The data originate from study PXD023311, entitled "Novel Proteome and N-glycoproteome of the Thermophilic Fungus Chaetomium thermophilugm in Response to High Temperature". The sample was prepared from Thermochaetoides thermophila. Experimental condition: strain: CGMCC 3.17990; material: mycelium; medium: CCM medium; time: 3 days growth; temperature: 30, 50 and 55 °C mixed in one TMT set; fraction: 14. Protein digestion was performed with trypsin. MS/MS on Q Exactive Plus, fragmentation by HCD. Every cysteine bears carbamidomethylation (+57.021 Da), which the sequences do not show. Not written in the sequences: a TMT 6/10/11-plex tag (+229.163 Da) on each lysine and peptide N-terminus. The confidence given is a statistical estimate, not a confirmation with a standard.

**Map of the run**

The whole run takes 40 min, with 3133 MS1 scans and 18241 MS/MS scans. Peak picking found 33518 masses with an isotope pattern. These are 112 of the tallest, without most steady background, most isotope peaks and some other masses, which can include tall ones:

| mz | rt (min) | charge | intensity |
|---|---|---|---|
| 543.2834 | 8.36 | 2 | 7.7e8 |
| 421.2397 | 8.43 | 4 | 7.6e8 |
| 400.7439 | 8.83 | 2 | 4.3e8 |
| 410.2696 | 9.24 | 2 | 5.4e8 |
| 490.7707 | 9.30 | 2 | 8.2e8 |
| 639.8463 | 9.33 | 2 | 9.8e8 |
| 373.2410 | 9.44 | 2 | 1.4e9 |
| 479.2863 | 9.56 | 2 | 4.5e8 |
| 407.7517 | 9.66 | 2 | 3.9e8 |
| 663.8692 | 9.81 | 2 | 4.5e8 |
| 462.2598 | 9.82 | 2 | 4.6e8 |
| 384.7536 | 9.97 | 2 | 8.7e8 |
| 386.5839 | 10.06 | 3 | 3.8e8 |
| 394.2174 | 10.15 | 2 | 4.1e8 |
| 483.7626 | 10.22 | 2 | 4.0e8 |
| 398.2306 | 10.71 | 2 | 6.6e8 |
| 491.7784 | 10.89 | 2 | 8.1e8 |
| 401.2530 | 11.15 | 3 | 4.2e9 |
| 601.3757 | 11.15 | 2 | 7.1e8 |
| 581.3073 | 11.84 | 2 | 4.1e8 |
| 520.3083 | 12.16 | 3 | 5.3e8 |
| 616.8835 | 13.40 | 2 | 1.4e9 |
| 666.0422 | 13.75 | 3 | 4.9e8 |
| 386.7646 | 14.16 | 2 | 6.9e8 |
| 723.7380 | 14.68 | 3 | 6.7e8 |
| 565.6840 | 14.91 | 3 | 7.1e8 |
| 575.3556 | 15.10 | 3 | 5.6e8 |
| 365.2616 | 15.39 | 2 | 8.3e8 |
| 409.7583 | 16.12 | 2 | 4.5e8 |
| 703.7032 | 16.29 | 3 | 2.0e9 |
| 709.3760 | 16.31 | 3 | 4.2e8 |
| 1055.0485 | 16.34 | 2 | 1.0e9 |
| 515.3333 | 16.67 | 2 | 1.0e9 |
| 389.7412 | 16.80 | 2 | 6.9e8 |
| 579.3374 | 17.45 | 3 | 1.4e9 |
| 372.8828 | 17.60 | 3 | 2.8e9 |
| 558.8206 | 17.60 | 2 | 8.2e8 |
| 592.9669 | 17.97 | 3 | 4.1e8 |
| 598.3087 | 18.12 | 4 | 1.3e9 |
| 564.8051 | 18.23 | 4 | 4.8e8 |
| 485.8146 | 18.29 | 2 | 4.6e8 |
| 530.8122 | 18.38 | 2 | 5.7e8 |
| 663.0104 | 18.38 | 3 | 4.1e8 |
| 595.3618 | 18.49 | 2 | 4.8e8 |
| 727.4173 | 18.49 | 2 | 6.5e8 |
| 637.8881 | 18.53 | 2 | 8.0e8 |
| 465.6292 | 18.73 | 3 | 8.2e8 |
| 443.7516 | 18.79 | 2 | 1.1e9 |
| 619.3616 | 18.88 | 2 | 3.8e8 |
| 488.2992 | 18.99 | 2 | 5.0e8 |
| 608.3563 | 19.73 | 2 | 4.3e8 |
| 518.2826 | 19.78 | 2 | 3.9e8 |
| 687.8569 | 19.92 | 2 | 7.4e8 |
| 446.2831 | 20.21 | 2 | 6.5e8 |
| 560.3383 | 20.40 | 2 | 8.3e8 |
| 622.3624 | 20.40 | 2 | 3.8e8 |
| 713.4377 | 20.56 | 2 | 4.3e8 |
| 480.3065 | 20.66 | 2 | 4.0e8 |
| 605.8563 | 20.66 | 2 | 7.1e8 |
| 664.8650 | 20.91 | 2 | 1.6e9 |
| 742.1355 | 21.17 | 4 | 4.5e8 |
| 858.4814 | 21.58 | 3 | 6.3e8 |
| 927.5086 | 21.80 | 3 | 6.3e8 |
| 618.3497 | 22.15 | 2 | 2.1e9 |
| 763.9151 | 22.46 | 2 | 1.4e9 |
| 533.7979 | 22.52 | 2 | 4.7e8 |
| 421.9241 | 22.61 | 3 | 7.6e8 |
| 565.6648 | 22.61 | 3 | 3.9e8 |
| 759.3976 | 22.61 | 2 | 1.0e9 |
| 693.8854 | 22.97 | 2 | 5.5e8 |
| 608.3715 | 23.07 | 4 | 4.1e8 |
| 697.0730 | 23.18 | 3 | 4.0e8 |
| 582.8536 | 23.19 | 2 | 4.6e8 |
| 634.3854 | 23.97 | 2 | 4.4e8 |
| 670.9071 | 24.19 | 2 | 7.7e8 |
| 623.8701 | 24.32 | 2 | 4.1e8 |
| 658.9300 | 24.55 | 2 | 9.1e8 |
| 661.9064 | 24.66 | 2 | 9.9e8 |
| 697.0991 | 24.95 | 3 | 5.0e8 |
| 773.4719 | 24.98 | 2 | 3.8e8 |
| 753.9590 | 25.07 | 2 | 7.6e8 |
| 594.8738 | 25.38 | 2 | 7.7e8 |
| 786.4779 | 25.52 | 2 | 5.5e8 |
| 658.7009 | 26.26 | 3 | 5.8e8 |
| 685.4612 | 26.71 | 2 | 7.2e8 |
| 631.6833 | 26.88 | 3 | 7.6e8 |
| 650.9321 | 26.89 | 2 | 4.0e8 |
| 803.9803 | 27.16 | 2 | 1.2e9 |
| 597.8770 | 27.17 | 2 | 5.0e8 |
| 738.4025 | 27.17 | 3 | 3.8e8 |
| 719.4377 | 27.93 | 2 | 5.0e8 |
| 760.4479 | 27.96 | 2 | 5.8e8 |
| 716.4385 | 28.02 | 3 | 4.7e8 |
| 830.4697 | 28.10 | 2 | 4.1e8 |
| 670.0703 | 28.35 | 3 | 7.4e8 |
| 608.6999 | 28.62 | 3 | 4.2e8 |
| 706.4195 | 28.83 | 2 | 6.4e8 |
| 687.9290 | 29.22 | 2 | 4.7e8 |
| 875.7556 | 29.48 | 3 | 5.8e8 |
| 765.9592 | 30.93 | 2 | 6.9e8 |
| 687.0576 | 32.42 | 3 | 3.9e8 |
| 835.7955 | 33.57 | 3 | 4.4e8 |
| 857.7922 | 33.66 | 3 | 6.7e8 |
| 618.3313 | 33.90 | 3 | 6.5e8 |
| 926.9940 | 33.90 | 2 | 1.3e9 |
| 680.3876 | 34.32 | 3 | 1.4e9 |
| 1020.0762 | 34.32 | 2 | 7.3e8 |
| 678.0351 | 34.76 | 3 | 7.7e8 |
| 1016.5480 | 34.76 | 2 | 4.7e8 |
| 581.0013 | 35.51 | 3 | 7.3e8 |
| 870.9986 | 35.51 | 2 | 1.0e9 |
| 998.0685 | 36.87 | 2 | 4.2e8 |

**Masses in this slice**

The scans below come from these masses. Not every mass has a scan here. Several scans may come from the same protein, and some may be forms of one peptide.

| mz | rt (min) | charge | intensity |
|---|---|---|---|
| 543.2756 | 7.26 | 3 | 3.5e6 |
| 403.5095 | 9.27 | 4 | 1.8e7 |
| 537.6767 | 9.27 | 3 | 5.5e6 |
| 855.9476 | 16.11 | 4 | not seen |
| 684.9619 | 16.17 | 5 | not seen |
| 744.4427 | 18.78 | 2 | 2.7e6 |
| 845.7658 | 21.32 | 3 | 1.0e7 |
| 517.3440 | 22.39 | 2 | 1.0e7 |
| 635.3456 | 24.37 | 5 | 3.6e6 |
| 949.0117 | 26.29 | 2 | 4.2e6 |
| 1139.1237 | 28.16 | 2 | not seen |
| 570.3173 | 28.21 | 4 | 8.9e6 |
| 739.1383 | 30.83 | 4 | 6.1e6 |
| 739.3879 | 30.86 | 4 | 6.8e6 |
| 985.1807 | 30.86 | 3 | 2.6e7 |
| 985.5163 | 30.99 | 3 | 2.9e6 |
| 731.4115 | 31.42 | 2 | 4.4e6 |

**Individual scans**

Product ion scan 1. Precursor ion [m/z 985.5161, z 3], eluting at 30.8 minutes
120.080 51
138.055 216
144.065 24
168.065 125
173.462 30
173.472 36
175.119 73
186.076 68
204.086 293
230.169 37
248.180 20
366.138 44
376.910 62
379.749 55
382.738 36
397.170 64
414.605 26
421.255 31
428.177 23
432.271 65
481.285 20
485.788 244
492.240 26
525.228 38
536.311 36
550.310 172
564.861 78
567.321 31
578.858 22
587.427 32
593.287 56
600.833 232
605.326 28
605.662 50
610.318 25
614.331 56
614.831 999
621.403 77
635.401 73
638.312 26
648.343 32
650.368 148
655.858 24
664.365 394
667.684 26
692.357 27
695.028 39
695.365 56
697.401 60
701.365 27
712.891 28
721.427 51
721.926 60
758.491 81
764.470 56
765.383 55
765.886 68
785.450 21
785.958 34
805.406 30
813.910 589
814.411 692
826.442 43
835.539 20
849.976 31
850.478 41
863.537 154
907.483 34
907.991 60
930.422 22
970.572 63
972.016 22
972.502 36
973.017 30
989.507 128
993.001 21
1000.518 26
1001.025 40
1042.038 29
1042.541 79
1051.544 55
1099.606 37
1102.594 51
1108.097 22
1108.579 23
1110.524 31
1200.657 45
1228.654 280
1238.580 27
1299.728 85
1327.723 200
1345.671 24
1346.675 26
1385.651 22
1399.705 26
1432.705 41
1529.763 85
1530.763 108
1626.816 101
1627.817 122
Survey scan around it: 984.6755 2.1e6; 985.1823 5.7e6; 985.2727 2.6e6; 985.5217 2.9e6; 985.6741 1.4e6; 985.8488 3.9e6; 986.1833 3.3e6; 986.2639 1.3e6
Peptide: KGNPDEEVPPSDQIYEYIVFR with an M+1 precursor
How sure: almost certain, 99%
Fragment annotation: 120.080 = imm(F); 175.119 = y(1); 230.169 = cleaved tag; 379.749 = b(3)(2+); 397.170 = internal PPSD; 421.255 = y(3); 428.177 = internal PSDQ; 485.788 = b(5)(2+); 525.228 = internal PPSDQ; 550.310 = b(6)(2+); 587.427 = b(1); 614.831 = b(7)(2+); 638.312 = internal PPSDQI; 655.858 = b(8)-NH3(2+); 664.365 = b(8)(2+); 697.401 = y(5); 712.891 = b(9)(2+); 758.491 = b(3); 765.383 = y(12)(2+); 765.886 = y(12)(2+) iso1; 813.910 = y(13)(2+); 814.411 = y(13)(2+) iso1; 826.442 = y(6); 970.572 = b(5); 989.507 = y(7); 1099.606 = b(6); 1102.594 = y(8); 1200.657 = a(7); 1228.654 = b(7); 1299.728 = a(8); 1327.723 = b(8); 1345.671 = y(10); 1346.675 = y(10) iso1; 1432.705 = y(11); 1529.763 = y(12); 1530.763 = y(12) iso1; 1626.816 = y(13); 1627.817 = y(13) iso1

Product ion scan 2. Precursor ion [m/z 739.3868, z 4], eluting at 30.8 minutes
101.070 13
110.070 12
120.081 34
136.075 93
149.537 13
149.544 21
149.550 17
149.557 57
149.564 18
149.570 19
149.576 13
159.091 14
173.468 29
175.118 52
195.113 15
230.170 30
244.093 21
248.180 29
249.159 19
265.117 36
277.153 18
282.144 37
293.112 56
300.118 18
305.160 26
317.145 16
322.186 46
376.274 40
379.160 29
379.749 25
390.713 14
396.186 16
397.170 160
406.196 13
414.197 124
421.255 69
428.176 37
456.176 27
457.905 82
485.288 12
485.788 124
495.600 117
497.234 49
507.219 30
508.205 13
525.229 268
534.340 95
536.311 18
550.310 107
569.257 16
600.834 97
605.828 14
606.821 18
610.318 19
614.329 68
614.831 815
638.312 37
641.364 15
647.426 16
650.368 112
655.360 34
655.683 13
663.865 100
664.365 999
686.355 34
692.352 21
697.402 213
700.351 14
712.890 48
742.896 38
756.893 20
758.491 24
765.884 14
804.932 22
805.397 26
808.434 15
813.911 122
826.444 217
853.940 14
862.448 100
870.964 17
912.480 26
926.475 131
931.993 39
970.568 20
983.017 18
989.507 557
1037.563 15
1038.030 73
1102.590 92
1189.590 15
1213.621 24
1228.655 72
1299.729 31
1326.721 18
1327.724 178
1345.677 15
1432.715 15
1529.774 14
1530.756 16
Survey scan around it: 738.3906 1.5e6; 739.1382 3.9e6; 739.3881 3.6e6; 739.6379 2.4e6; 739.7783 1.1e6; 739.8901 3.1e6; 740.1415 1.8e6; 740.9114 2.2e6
Peptide: KGNPDEEVPPSDQIYEYIVFR with an M+1 precursor
How sure: almost certain, 99%
Fragment annotation: 101.070 = imm(Q); 120.081 = imm(F); 136.075 = imm(Y); 175.118 = y(1); 195.113 = internal PP; 230.170 = cleaved tag; 244.093 = internal DQ; 249.159 = internal IY-CO; 265.117 = internal YE-CO; 277.153 = internal IY; 282.144 = internal PPS; 293.112 = internal YE; 300.118 = internal PSD; 305.160 = y(2)-NH3; 322.186 = y(2); 379.749 = b(3)(2+); 397.170 = internal PPSD; 406.196 = internal IYE; 421.255 = y(3); 428.176 = internal PSDQ; 456.176 = internal YEY; 485.788 = b(5)(2+); 525.229 = internal PPSDQ; 534.340 = y(4); 550.310 = b(6)(2+); 569.257 = internal IYEY; 605.828 = b(7)-H2O(2+); 606.821 = y(9)-H2O(2+); 614.831 = b(7)(2+); 638.312 = internal PPSDQI; 655.360 = b(8)-H2O(2+); 664.365 = b(8)(2+); 697.402 = y(5); 712.890 = b(9)(2+); 758.491 = b(3); 804.932 = b(11)(2+); 805.397 = y(13)-NH3(2+); 808.434 = y(6)-H2O; 813.911 = y(13)(2+); 826.444 = y(6); 853.940 = b(12)-NH3(2+); 862.448 = b(12)(2+); 926.475 = b(13)(2+); 970.568 = b(5); 983.017 = b(14)(2+); 989.507 = y(7); 1102.590 = y(8); 1213.621 = y(9)-NH3; 1228.655 = b(7); 1299.729 = a(8); 1327.724 = b(8); 1345.677 = y(10); 1432.715 = y(11)

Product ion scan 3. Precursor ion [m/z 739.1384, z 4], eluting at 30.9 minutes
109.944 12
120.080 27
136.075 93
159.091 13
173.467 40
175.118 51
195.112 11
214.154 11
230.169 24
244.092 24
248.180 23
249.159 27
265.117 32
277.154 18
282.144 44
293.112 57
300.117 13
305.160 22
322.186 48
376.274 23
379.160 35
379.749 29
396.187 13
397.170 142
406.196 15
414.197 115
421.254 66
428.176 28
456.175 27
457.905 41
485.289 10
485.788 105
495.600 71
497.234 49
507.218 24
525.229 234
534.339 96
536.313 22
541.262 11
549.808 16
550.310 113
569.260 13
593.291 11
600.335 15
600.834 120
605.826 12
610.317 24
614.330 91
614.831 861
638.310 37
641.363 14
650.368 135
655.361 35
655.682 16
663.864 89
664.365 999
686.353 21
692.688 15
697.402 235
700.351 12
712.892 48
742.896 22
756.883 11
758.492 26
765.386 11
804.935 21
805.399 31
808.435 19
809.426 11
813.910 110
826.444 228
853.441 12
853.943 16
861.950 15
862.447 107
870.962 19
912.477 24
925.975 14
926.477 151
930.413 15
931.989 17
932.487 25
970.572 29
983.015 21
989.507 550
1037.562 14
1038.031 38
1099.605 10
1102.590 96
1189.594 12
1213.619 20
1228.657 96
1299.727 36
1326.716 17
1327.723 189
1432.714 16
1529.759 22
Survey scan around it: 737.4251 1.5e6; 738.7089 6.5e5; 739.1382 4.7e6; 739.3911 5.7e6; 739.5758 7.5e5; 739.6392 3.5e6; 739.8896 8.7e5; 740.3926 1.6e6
Peptide: KGNPDEEVPPSDQIYEYIVFR
How sure: almost certain, 99%
Fragment annotation: 120.080 = imm(F); 136.075 = imm(Y); 175.118 = y(1); 195.112 = internal PP; 230.169 = cleaved tag; 244.092 = internal DQ; 249.159 = internal IY-CO; 265.117 = internal YE-CO; 277.154 = internal IY; 282.144 = internal PPS; 293.112 = internal YE; 300.117 = internal PSD; 305.160 = y(2)-NH3; 322.186 = y(2); 379.749 = b(3)(2+); 397.170 = internal PPSD; 406.196 = internal IYE; 421.254 = y(3); 428.176 = internal PSDQ; 456.175 = internal YEY; 485.788 = b(5)(2+); 525.229 = internal PPSDQ; 534.339 = y(4); 541.262 = internal PSDQI; 550.310 = b(6)(2+); 569.260 = internal IYEY; 605.826 = b(7)-H2O(2+); 614.831 = b(7)(2+); 638.310 = internal PPSDQI; 655.361 = b(8)-H2O(2+); 664.365 = b(8)(2+); 697.402 = y(5); 712.892 = b(9)(2+); 758.492 = b(3); 765.386 = y(12)(2+); 804.935 = b(11)(2+); 805.399 = y(13)-NH3(2+); 808.435 = y(6)-H2O; 813.910 = y(13)(2+); 826.444 = y(6); 853.441 = b(12)-H2O(2+); 853.943 = b(12)-H2O(2+) iso1; 862.447 = b(12)(2+); 926.477 = b(13)(2+); 970.572 = b(5); 983.015 = b(14)(2+); 989.507 = y(7); 1099.605 = b(6); 1102.590 = y(8); 1213.619 = y(9)-NH3; 1228.657 = b(7); 1299.727 = a(8); 1327.723 = b(8); 1432.714 = y(11); 1529.759 = y(12)

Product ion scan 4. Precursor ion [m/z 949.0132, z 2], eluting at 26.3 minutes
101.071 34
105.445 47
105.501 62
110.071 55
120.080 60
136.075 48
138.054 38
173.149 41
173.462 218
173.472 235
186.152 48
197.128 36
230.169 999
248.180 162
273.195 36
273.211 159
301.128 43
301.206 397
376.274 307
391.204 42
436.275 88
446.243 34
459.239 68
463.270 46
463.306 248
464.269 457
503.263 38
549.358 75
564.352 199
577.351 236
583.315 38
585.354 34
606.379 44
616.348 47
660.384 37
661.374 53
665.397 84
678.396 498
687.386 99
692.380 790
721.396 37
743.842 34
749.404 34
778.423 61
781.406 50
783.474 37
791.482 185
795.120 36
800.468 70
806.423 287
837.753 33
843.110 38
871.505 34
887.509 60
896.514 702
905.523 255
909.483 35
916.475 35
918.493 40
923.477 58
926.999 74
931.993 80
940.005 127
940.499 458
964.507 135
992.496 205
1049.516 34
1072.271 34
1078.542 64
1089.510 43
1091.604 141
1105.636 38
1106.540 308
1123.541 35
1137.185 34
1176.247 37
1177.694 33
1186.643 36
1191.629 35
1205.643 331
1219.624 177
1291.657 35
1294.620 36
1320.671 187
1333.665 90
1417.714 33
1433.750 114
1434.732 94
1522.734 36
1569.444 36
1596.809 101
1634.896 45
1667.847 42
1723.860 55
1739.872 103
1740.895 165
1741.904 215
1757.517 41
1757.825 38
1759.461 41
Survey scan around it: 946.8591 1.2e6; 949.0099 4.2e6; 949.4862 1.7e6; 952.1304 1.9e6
Peptide: AYLDNWNINTSK
How sure: almost certain, 99%
Fragment annotation: 136.075 = imm(Y); 230.169 = cleaved tag; 273.211 = a(1); 301.128 = internal NW; 301.206 = b(1); 376.274 = y(1); 436.275 = a(2); 463.306 = y(2); 464.269 = b(2); 549.358 = a(3); 564.352 = y(3); 577.351 = b(3); 660.384 = y(4)-H2O; 661.374 = y(4)-NH3; 678.396 = y(4); 692.380 = b(4); 778.423 = a(5); 791.482 = y(5); 806.423 = b(5); 887.509 = y(6)-H2O; 905.523 = y(6); 940.005 = p-H2O(2+); 940.499 = p-NH3(2+); 964.507 = a(6); 992.496 = b(6); 1078.542 = a(7); 1089.510 = b(7)-NH3; 1091.604 = y(7); 1106.540 = b(7); 1191.629 = a(8); 1205.643 = y(8); 1219.624 = b(8); 1320.671 = y(9); 1333.665 = b(9); 1433.750 = y(10); 1434.732 = b(10); 1596.809 = y(11)

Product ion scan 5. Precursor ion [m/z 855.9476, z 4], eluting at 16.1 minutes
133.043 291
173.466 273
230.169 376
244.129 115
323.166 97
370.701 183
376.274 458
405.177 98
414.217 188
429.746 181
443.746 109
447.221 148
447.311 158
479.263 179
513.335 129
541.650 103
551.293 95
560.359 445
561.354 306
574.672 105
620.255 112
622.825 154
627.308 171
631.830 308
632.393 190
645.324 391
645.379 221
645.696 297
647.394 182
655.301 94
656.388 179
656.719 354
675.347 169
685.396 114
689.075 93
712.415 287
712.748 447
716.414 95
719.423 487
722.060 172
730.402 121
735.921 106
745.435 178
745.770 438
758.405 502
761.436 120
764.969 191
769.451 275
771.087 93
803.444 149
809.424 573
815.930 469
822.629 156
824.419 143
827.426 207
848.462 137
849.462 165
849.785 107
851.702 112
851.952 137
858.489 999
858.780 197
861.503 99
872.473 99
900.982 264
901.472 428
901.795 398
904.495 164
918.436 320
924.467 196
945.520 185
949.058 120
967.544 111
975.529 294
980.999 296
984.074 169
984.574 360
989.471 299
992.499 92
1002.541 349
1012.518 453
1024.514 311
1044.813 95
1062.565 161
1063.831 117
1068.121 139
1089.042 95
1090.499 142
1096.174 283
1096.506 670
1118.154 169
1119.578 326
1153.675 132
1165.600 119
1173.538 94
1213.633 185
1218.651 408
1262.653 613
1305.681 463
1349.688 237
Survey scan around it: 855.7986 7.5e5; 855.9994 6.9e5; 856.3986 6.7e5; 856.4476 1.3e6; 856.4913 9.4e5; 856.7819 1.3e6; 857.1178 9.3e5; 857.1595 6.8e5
Peptide: GGRPHHAPKPEVPDTEFDFESANAK
How sure: almost certain, 99%
Fragment annotation: 230.169 = cleaved tag; 376.274 = y(1); 447.311 = y(2); 541.650 = b(11)(3+); 561.354 = y(3); 574.672 = b(12)(3+); 632.393 = y(4); 716.414 = b(5)-H2O; 719.423 = y(5); 722.060 = b(16)(3+); 771.087 = b(17)(3+); 803.444 = b(11)-NH3(2+); 809.424 = b(18)(3+); 848.462 = y(6); 851.702 = p-NH3(4+); 851.952 = p-NH3(4+) iso1; 861.503 = b(12)(2+); 901.472 = b(20)(3+); 967.544 = b(14)(2+); 1213.633 = b(18)(2+)
Probably mixed in: AISNTSTASGVSPYGSPNSPSK, 3+, precursor 856.45. Ions: 560.359 = y(3); 647.394 = y(4); 761.436 = y(5); 858.489 = y(6); 904.495 = b(7); 945.520 = y(7); 975.529 = b(8); 1002.541 = y(8); 1062.565 = b(9); 1119.578 = b(10); 1165.600 = y(9); 1218.651 = b(11); 1262.653 = y(10); 1305.681 = b(12); 1349.688 = y(11)

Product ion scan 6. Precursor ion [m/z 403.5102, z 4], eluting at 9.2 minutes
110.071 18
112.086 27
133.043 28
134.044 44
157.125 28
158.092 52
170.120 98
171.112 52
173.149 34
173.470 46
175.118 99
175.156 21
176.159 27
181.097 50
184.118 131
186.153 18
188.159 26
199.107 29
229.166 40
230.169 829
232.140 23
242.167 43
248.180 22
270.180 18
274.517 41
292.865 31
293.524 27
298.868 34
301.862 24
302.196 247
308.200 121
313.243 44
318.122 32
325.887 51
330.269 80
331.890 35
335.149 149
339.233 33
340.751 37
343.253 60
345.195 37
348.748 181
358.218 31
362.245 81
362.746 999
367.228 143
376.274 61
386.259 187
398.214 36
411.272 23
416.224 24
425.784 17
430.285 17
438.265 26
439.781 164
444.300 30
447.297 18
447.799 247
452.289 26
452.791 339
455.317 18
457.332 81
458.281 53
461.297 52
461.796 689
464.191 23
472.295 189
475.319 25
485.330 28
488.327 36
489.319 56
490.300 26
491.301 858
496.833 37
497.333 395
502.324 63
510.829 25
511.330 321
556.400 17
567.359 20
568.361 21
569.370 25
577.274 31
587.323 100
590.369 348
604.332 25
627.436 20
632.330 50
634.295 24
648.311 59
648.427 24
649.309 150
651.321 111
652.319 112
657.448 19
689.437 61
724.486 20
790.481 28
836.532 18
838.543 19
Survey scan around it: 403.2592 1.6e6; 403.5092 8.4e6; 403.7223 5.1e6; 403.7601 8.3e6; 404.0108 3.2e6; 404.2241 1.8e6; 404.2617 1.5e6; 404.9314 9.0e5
Peptide: HKPTVVKD
How sure: almost certain, 99%
Fragment annotation: 110.071 = imm(H); 134.044 = y(1); 171.112 = internal PT-CO; 181.097 = internal PT-H2O; 184.118 = b(1)(2+); 199.107 = internal PT; 230.169 = cleaved tag; 242.167 = b(2)(3+); 274.517 = b(3)(3+); 308.200 = b(4)(3+); 339.233 = a(1); 362.746 = b(2)(2+); 367.228 = b(1); 411.272 = b(3)(2+); 452.791 = b(4)-H2O(2+); 455.317 = internal KP; 457.332 = internal VK; 461.796 = b(4)(2+); 491.301 = y(2); 502.324 = b(5)-H2O(2+); 511.330 = b(5)(2+); 556.400 = internal VVK; 590.369 = y(3); 657.448 = internal TVVK; 689.437 = y(4); 724.486 = b(2); 790.481 = y(5)

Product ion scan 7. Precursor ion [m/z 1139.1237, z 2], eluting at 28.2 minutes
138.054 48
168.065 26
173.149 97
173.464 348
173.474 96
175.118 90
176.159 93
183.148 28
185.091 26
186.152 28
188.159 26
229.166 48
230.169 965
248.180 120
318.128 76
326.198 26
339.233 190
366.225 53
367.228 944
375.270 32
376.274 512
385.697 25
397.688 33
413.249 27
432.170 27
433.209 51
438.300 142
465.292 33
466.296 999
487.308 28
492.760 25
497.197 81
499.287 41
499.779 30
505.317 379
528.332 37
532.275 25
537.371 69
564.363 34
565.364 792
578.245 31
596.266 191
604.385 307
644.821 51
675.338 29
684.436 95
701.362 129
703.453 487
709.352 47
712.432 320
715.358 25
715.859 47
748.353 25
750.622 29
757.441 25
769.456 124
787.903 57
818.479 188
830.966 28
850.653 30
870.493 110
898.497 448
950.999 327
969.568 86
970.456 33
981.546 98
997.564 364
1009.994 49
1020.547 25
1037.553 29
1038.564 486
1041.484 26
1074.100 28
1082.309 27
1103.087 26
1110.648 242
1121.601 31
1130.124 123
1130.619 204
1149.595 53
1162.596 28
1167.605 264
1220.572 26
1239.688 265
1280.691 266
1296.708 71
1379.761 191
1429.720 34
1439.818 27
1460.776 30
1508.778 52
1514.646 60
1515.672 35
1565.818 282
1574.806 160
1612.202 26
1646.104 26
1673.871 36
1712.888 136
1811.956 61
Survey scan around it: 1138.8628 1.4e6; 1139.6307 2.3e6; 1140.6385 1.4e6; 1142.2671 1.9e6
Peptide: HVVFGEVLEGYDVVEK
How sure: almost certain, 99%
Fragment annotation: 230.169 = cleaved tag; 339.233 = a(1); 367.228 = b(1); 376.274 = y(1); 433.209 = internal VFGE; 438.300 = a(2); 466.296 = b(2); 487.308 = y(2)-H2O; 505.317 = y(2); 537.371 = a(3); 565.364 = b(3); 604.385 = y(3); 684.436 = a(4); 703.453 = y(4); 712.432 = b(4); 769.456 = b(5); 787.903 = b(12)(2+); 818.479 = y(5); 898.497 = b(6); 969.568 = a(7); 981.546 = y(6); 997.564 = b(7); 1020.547 = y(7)-H2O; 1038.564 = y(7); 1110.648 = b(8); 1130.124 = p-H2O(2+); 1130.619 = p-NH3(2+); 1149.595 = y(8)-H2O; 1167.605 = y(8); 1239.688 = b(9); 1280.691 = y(9); 1296.708 = b(10); 1379.761 = y(10); 1565.818 = y(12); 1574.806 = b(12); 1673.871 = b(13); 1712.888 = y(13); 1811.956 = y(14)

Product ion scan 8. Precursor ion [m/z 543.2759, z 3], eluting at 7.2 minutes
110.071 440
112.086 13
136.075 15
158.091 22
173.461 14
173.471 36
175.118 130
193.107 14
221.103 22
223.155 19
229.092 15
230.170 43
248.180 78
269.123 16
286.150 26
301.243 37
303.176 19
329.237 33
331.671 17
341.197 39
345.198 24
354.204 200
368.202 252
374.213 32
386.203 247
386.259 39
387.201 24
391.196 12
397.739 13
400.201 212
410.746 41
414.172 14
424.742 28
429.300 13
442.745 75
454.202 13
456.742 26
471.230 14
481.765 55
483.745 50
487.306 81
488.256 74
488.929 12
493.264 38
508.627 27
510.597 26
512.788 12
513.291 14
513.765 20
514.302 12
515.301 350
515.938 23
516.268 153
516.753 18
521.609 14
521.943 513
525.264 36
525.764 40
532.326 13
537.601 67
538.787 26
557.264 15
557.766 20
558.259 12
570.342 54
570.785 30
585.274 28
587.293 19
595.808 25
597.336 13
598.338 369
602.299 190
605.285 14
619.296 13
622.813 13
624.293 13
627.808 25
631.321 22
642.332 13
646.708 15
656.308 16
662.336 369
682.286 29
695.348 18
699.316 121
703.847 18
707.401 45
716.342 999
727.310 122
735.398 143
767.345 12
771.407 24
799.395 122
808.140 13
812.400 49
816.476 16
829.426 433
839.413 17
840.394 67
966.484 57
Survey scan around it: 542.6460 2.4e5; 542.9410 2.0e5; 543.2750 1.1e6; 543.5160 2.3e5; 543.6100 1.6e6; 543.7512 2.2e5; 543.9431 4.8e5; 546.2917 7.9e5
Peptide: VGEM[+15.9949]HINNNAQR
How sure: almost certain, 99%
Fragment annotation: 110.071 = imm(H); 112.086 = imm(R-NH3); 158.091 = y(1)-NH3; 175.118 = y(1); 229.092 = internal NN; 230.170 = cleaved tag; 286.150 = y(2)-NH3; 301.243 = a(1); 303.176 = y(2); 329.237 = b(1); 374.213 = y(3); 386.259 = b(2); 391.196 = b(5)-H2O(2+); 400.201 = b(5)(2+); 414.172 = internal NNNA; 456.742 = b(6)(2+); 471.230 = y(4)-NH3; 483.745 = y(8)(2+); 487.306 = a(3); 488.256 = y(4); 513.765 = b(7)(2+); 515.301 = b(3); 521.943 = p-CH4SO(3+); 525.264 = y(9)-CH4SO(2+); 525.764 = y(9)-CH4SO(2+) iso1; 537.601 = p-NH3(3+); 557.264 = y(9)(2+); 557.766 = y(9)(2+) iso1; 570.785 = b(8)(2+); 585.274 = y(5)-NH3; 598.338 = b(4)-CH4SO; 602.299 = y(5); 619.296 = b(9)-NH3(2+); 627.808 = b(9)(2+); 662.336 = b(4); 699.316 = y(6)-NH3; 716.342 = y(6); 735.398 = b(5)-CH4SO; 799.395 = b(5); 812.400 = y(7)-NH3; 829.426 = y(7); 966.484 = y(8)

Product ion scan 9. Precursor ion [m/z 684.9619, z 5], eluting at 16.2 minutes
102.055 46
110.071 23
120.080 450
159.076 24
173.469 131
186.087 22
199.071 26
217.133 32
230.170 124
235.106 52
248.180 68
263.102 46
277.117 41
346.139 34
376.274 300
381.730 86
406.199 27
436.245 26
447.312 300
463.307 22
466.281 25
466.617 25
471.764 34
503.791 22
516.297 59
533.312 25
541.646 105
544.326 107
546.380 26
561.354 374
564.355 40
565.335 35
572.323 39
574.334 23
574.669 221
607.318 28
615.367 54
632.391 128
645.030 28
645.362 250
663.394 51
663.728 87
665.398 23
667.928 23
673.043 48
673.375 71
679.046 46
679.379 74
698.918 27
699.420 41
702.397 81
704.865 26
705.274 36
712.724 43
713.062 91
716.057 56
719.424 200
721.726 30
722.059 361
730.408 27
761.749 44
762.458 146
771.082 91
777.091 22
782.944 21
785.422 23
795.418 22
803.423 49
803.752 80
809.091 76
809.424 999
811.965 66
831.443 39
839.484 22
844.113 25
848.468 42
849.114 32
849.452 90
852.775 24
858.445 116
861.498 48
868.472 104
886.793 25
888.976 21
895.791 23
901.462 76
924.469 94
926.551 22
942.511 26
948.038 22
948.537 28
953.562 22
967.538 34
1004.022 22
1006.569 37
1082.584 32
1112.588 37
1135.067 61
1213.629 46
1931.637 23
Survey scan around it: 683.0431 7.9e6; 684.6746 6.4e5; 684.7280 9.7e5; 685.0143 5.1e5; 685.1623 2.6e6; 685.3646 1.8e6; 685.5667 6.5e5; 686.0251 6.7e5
Same neutral mass as scan 5, at another charge and at about the same time. Recurring here: scan 5's b(18)(3+), b(20)(3+), y(1), y(2), y(3), y(4), y(5) and y(6).
Peptide: GGRPHHAPKPEVPDTEFDFESANAK
How sure: almost certain, 99%
Fragment annotation: 102.055 = imm(E); 110.071 = imm(H); 120.080 = imm(F); 159.076 = internal SA; 186.087 = internal AN; 230.170 = cleaved tag; 235.106 = internal FD-CO; 263.102 = internal FD; 277.117 = internal EF; 376.274 = y(1); 436.245 = b(6)(2+); 447.312 = y(2); 466.281 = b(9)(3+); 466.617 = b(9)(3+) iso1; 471.764 = b(7)(2+); 541.646 = b(11)(3+); 544.326 = y(3)-NH3; 561.354 = y(3); 574.669 = b(12)(3+); 615.367 = y(4)-NH3; 632.391 = y(4); 645.362 = b(14)(3+); 679.046 = b(15)(3+); 679.379 = b(15)(3+) iso1; 698.918 = b(9)(2+); 699.420 = b(9)(2+) iso1; 702.397 = y(5)-NH3; 705.274 = internal PDTEFD; 719.424 = y(5); 722.059 = b(16)(3+); 771.082 = b(17)(3+); 809.424 = b(18)(3+); 811.965 = b(11)(2+); 831.443 = y(6)-NH3; 848.468 = y(6); 858.445 = b(19)(3+); 861.498 = b(12)(2+); 901.462 = b(20)(3+); 942.511 = b(7); 967.538 = b(14)(2+); 1082.584 = b(16)(2+); 1213.629 = b(18)(2+)

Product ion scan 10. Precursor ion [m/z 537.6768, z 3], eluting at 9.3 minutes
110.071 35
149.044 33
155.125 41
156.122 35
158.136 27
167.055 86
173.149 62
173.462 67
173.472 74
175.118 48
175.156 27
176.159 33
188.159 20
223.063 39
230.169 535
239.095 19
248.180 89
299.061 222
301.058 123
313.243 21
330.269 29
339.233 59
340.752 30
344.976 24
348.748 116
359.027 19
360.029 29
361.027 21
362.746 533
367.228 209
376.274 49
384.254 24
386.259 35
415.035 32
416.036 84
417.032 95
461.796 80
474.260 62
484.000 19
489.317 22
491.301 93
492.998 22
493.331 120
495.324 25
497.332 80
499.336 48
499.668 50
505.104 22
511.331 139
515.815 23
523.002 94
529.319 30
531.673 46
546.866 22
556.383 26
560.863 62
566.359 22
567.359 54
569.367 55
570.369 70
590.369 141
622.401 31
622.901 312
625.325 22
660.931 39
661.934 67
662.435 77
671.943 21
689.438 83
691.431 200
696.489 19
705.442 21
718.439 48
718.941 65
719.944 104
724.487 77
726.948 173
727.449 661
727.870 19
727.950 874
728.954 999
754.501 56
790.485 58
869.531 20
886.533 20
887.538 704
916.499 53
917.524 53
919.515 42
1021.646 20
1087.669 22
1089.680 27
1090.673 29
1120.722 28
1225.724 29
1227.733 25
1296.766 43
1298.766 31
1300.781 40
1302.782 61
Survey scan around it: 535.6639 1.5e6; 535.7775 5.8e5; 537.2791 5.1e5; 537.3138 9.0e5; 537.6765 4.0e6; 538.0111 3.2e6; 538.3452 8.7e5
Same neutral mass as scan 6, at another charge and at about the same time. The peaks in common include that scan's b(2), b(2)(2+), b(4)(2+), b(5)(2+), y(2), y(3), y(4) and y(5).
Peptide: HKPTVVKD
How sure: almost certain, 99%
Fragment annotation: 110.071 = imm(H); 230.169 = cleaved tag; 339.233 = a(1); 362.746 = b(2)(2+); 367.228 = b(1); 461.796 = b(4)(2+); 491.301 = y(2); 511.331 = b(5)(2+); 531.673 = p-H2O(3+); 560.863 = b(6)(2+); 590.369 = y(3); 622.901 = y(7)(2+); 689.438 = y(4); 696.489 = a(2); 724.487 = b(2); 754.501 = internal PTVVK; 790.485 = y(5); 869.531 = y(6)-H2O; 887.538 = y(6); 1021.646 = b(5); 1120.722 = b(6)

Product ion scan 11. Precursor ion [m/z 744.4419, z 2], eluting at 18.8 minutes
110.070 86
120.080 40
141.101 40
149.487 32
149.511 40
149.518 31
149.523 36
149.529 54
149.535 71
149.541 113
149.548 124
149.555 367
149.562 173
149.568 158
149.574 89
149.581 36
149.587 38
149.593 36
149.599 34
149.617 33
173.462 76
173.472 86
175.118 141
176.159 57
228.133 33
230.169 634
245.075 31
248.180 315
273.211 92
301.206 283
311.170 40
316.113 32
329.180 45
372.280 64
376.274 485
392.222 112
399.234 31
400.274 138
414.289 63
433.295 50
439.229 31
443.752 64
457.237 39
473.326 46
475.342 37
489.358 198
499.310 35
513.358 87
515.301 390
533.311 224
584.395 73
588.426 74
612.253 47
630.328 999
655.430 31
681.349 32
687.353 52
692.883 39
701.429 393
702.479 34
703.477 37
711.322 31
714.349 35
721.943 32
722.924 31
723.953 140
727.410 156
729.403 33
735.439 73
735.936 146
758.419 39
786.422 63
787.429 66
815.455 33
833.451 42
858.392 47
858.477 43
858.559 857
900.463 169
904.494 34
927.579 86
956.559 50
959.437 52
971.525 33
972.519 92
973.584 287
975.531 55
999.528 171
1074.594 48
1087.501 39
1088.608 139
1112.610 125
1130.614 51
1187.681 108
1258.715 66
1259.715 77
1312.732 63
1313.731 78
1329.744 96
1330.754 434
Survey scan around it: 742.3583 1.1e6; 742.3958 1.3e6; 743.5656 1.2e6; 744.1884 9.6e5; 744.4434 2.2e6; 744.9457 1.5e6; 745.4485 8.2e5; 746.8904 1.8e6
Peptide: ALVAAAEEQK
How sure: almost certain, 99%
Fragment annotation: 230.169 = cleaved tag; 273.211 = a(1); 301.206 = b(1); 376.274 = y(1); 414.289 = b(2); 513.358 = b(3); 584.395 = b(4); 655.430 = b(5); 735.439 = p-H2O(2+); 735.936 = p-NH3(2+); 833.451 = y(5); 904.494 = y(6); 975.531 = y(7); 1074.594 = y(8); 1112.610 = b(9); 1187.681 = y(9)

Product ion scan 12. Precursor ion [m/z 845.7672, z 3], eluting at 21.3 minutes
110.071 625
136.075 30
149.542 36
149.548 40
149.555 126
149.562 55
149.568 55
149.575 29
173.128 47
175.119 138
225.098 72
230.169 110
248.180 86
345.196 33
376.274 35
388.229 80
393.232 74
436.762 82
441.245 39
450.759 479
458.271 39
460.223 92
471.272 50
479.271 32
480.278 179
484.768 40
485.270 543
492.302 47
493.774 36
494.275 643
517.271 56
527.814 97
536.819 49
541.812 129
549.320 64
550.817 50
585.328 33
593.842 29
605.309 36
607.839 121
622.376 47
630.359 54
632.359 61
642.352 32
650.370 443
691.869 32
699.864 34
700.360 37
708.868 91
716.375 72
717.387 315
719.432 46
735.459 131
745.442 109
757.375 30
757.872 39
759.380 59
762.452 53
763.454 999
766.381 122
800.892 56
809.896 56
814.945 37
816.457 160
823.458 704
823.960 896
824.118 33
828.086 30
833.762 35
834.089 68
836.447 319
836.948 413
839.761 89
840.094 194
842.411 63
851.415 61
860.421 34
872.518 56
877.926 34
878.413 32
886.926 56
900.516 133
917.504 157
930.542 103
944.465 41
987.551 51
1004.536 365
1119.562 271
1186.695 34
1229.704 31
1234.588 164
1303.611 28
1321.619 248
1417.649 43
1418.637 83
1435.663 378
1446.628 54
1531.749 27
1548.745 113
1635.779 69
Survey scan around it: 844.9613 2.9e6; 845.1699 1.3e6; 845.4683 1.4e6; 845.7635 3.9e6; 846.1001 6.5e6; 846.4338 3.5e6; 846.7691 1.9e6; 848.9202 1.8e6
Peptide: YVGTLHSINSDDSTVSLENVR
How sure: almost certain, 99%
Fragment annotation: 110.071 = imm(H); 136.075 = imm(Y); 175.119 = y(1); 225.098 = internal HS; 230.169 = cleaved tag; 388.229 = y(3); 393.232 = b(1); 450.759 = b(6)(2+); 485.270 = b(7)-H2O(2+); 492.302 = b(2); 494.275 = b(7)(2+); 517.271 = y(4); 541.812 = b(8)-H2O(2+); 549.320 = b(3); 550.817 = b(8)(2+); 607.839 = b(9)(2+); 622.376 = a(4); 630.359 = y(5); 632.359 = b(4)-H2O; 642.352 = b(10)-H2O(2+); 650.370 = b(4); 699.864 = b(11)-H2O(2+); 700.360 = y(6)-NH3; 708.868 = b(11)(2+); 717.387 = y(6); 735.459 = a(5); 745.442 = b(5)-H2O; 757.375 = b(12)-H2O(2+); 757.872 = b(12)-NH3(2+); 763.454 = b(5); 766.381 = b(12)(2+); 800.892 = b(13)-H2O(2+); 809.896 = b(13)(2+); 816.457 = y(7); 839.761 = p-H2O(3+); 840.094 = p-NH3(3+); 851.415 = b(14)-H2O(2+); 860.421 = b(14)(2+); 872.518 = a(6); 878.413 = y(16)-NH3(2+); 886.926 = y(16)(2+); 900.516 = b(6); 917.504 = y(8); 944.465 = b(16)-H2O(2+); 987.551 = b(7); 1004.536 = y(9); 1119.562 = y(10); 1234.588 = y(11); 1303.611 = y(12)-H2O; 1321.619 = y(12); 1417.649 = y(13)-H2O; 1418.637 = y(13)-NH3; 1435.663 = y(13); 1531.749 = b(12); 1548.745 = y(14); 1635.779 = y(15)

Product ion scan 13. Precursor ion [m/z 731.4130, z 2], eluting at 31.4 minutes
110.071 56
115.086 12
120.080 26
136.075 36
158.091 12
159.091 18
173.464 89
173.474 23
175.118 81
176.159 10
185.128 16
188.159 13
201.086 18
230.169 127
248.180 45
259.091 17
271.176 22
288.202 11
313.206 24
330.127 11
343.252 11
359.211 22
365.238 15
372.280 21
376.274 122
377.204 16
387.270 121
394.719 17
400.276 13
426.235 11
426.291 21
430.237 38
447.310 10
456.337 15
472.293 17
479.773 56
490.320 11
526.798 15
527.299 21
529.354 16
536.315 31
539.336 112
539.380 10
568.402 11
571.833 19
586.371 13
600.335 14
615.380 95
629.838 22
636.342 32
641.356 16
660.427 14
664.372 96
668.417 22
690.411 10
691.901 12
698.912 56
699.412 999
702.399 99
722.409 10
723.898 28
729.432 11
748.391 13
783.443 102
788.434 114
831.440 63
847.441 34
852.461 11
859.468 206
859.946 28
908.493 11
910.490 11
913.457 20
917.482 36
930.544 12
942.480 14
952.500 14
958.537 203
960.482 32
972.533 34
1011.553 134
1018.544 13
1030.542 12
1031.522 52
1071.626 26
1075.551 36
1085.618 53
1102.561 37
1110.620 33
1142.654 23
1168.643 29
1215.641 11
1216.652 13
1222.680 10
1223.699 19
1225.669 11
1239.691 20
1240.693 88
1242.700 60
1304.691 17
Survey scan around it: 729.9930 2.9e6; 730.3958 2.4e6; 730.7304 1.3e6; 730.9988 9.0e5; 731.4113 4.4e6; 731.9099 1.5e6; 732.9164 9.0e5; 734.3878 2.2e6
Peptide: M[+15.9949]LLEDIDVLR
How sure: almost certain, 99%
Fragment annotation: 158.091 = y(1)-NH3; 175.118 = y(1); 230.169 = cleaved tag; 271.176 = y(2)-NH3; 288.202 = y(2); 377.204 = b(1); 387.270 = y(3); 426.291 = b(2)-CH4SO; 615.380 = y(5); 668.417 = b(4)-CH4SO; 699.412 = p-CH4SO(2+); 722.409 = p-H2O(2+); 783.443 = b(5)-CH4SO; 847.441 = b(5); 972.533 = y(8); 1011.553 = b(7)-CH4SO; 1075.551 = b(7); 1085.618 = y(9); 1110.620 = b(8)-CH4SO; 1223.699 = b(9)-CH4SO

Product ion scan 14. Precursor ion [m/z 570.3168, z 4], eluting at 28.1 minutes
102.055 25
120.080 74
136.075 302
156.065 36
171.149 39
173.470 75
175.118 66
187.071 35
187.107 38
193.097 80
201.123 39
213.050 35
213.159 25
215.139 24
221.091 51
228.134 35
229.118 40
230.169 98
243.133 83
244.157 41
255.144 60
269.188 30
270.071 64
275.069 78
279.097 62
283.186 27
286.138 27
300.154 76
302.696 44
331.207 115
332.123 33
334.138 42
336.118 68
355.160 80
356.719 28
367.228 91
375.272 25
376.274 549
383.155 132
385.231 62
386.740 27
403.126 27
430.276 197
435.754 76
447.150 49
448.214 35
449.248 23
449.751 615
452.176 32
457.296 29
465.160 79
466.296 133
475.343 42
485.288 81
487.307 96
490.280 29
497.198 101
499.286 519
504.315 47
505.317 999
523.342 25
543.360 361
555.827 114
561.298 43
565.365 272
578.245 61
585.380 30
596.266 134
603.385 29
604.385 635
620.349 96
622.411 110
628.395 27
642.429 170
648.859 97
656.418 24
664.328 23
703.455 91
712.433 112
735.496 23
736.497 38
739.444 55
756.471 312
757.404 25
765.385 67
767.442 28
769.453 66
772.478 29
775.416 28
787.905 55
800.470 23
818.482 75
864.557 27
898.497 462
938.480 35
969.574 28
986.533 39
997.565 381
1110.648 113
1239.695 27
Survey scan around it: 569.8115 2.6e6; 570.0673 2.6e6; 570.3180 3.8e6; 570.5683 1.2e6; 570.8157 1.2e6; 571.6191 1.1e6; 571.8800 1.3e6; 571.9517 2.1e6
Peptide: HVVFGEVLEGYDVVEK with an M+1 precursor
How sure: almost certain, 99%
Fragment annotation: 102.055 = imm(E); 120.080 = imm(F); 136.075 = imm(Y); 187.071 = internal GE; 193.097 = internal GY-CO; 201.123 = internal EV-CO; 213.159 = internal VL; 215.139 = internal LE-CO; 221.091 = internal GY; 229.118 = internal EV; 230.169 = cleaved tag; 243.133 = internal LE; 244.157 = y(2)-H2O(2+); 279.097 = internal YD; 283.186 = b(3)(2+); 286.138 = internal GEV; 300.154 = internal LEG; 302.696 = y(3)(2+); 334.138 = internal FGE; 336.118 = internal GYD; 356.719 = b(4)(2+); 367.228 = b(1); 376.274 = y(1); 385.231 = b(5)(2+); 449.751 = b(6)(2+); 465.160 = internal EGYD; 466.296 = b(2); 487.307 = y(2)-H2O; 490.280 = b(7)-H2O(2+); 499.286 = b(7)(2+); 505.317 = y(2); 555.827 = b(8)(2+); 565.365 = b(3); 604.385 = y(3); 620.349 = b(9)(2+); 648.859 = b(10)(2+); 703.455 = y(4); 712.433 = b(4); 769.453 = b(5); 787.905 = b(12)(2+); 800.470 = y(5)-H2O; 818.482 = y(5); 898.497 = b(6); 969.574 = a(7); 997.565 = b(7); 1110.648 = b(8); 1239.695 = b(9)

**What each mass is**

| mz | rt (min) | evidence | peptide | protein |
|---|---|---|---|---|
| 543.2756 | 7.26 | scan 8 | VGEM[+15.9949]HINNNAQR | Uncharacterized protein (G0RZ59) |
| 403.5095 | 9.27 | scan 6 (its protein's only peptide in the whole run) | HKPTVVKD | Mitochondrial ribosomal protein s24-like protein (G0S0M5) (rests on one peptide) |
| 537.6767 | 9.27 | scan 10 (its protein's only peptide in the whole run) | HKPTVVKD | Mitochondrial ribosomal protein s24-like protein (G0S0M5) (rests on one peptide) |
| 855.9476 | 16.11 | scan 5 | GGRPHHAPKPEVPDTEFDFESANAK | Uncharacterized protein (G0RZ59) |
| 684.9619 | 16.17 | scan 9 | GGRPHHAPKPEVPDTEFDFESANAK | Uncharacterized protein (G0RZ59) |
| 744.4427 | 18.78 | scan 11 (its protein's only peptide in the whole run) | ALVAAAEEQK | Uncharacterized protein (G0RYI1) (rests on one peptide) |
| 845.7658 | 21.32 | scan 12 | YVGTLHSINSDDSTVSLENVR | Uncharacterized protein (G0RZ59) |
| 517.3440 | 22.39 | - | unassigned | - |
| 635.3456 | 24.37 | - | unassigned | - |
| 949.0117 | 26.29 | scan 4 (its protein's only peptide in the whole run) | AYLDNWNINTSK | Uncharacterized protein (G0S537) (rests on one peptide) |
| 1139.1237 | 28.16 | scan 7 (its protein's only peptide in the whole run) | HVVFGEVLEGYDVVEK | Peptidyl-prolyl cis-trans isomerase (G0S7F1) (rests on one peptide) |
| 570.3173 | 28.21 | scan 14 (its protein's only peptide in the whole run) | HVVFGEVLEGYDVVEK with an M+1 precursor | Peptidyl-prolyl cis-trans isomerase (G0S7F1) (rests on one peptide) |
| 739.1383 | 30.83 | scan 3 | KGNPDEEVPPSDQIYEYIVFR | Uncharacterized protein (G0RZ59) |
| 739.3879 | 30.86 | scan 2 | KGNPDEEVPPSDQIYEYIVFR with an M+1 precursor | Uncharacterized protein (G0RZ59) |
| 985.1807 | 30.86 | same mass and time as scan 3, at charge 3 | KGNPDEEVPPSDQIYEYIVFR | Uncharacterized protein (G0RZ59) |
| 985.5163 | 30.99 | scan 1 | KGNPDEEVPPSDQIYEYIVFR with an M+1 precursor | Uncharacterized protein (G0RZ59) |
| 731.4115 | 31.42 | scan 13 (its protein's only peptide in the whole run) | M[+15.9949]LLEDIDVLR | NADPH:adrenodoxin oxidoreductase, mitochondrial (G0S649) (rests on one peptide) |

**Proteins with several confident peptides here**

- Scans 1, 2, 3, 5, 8, 9 and 12: 4 peptides of Uncharacterized protein (CTHT_0001800, G0RZ59, Chaetomium thermophilum). These scans cover residues 19-39, 47-67, 410-421 and 433-457 of its 588 residues.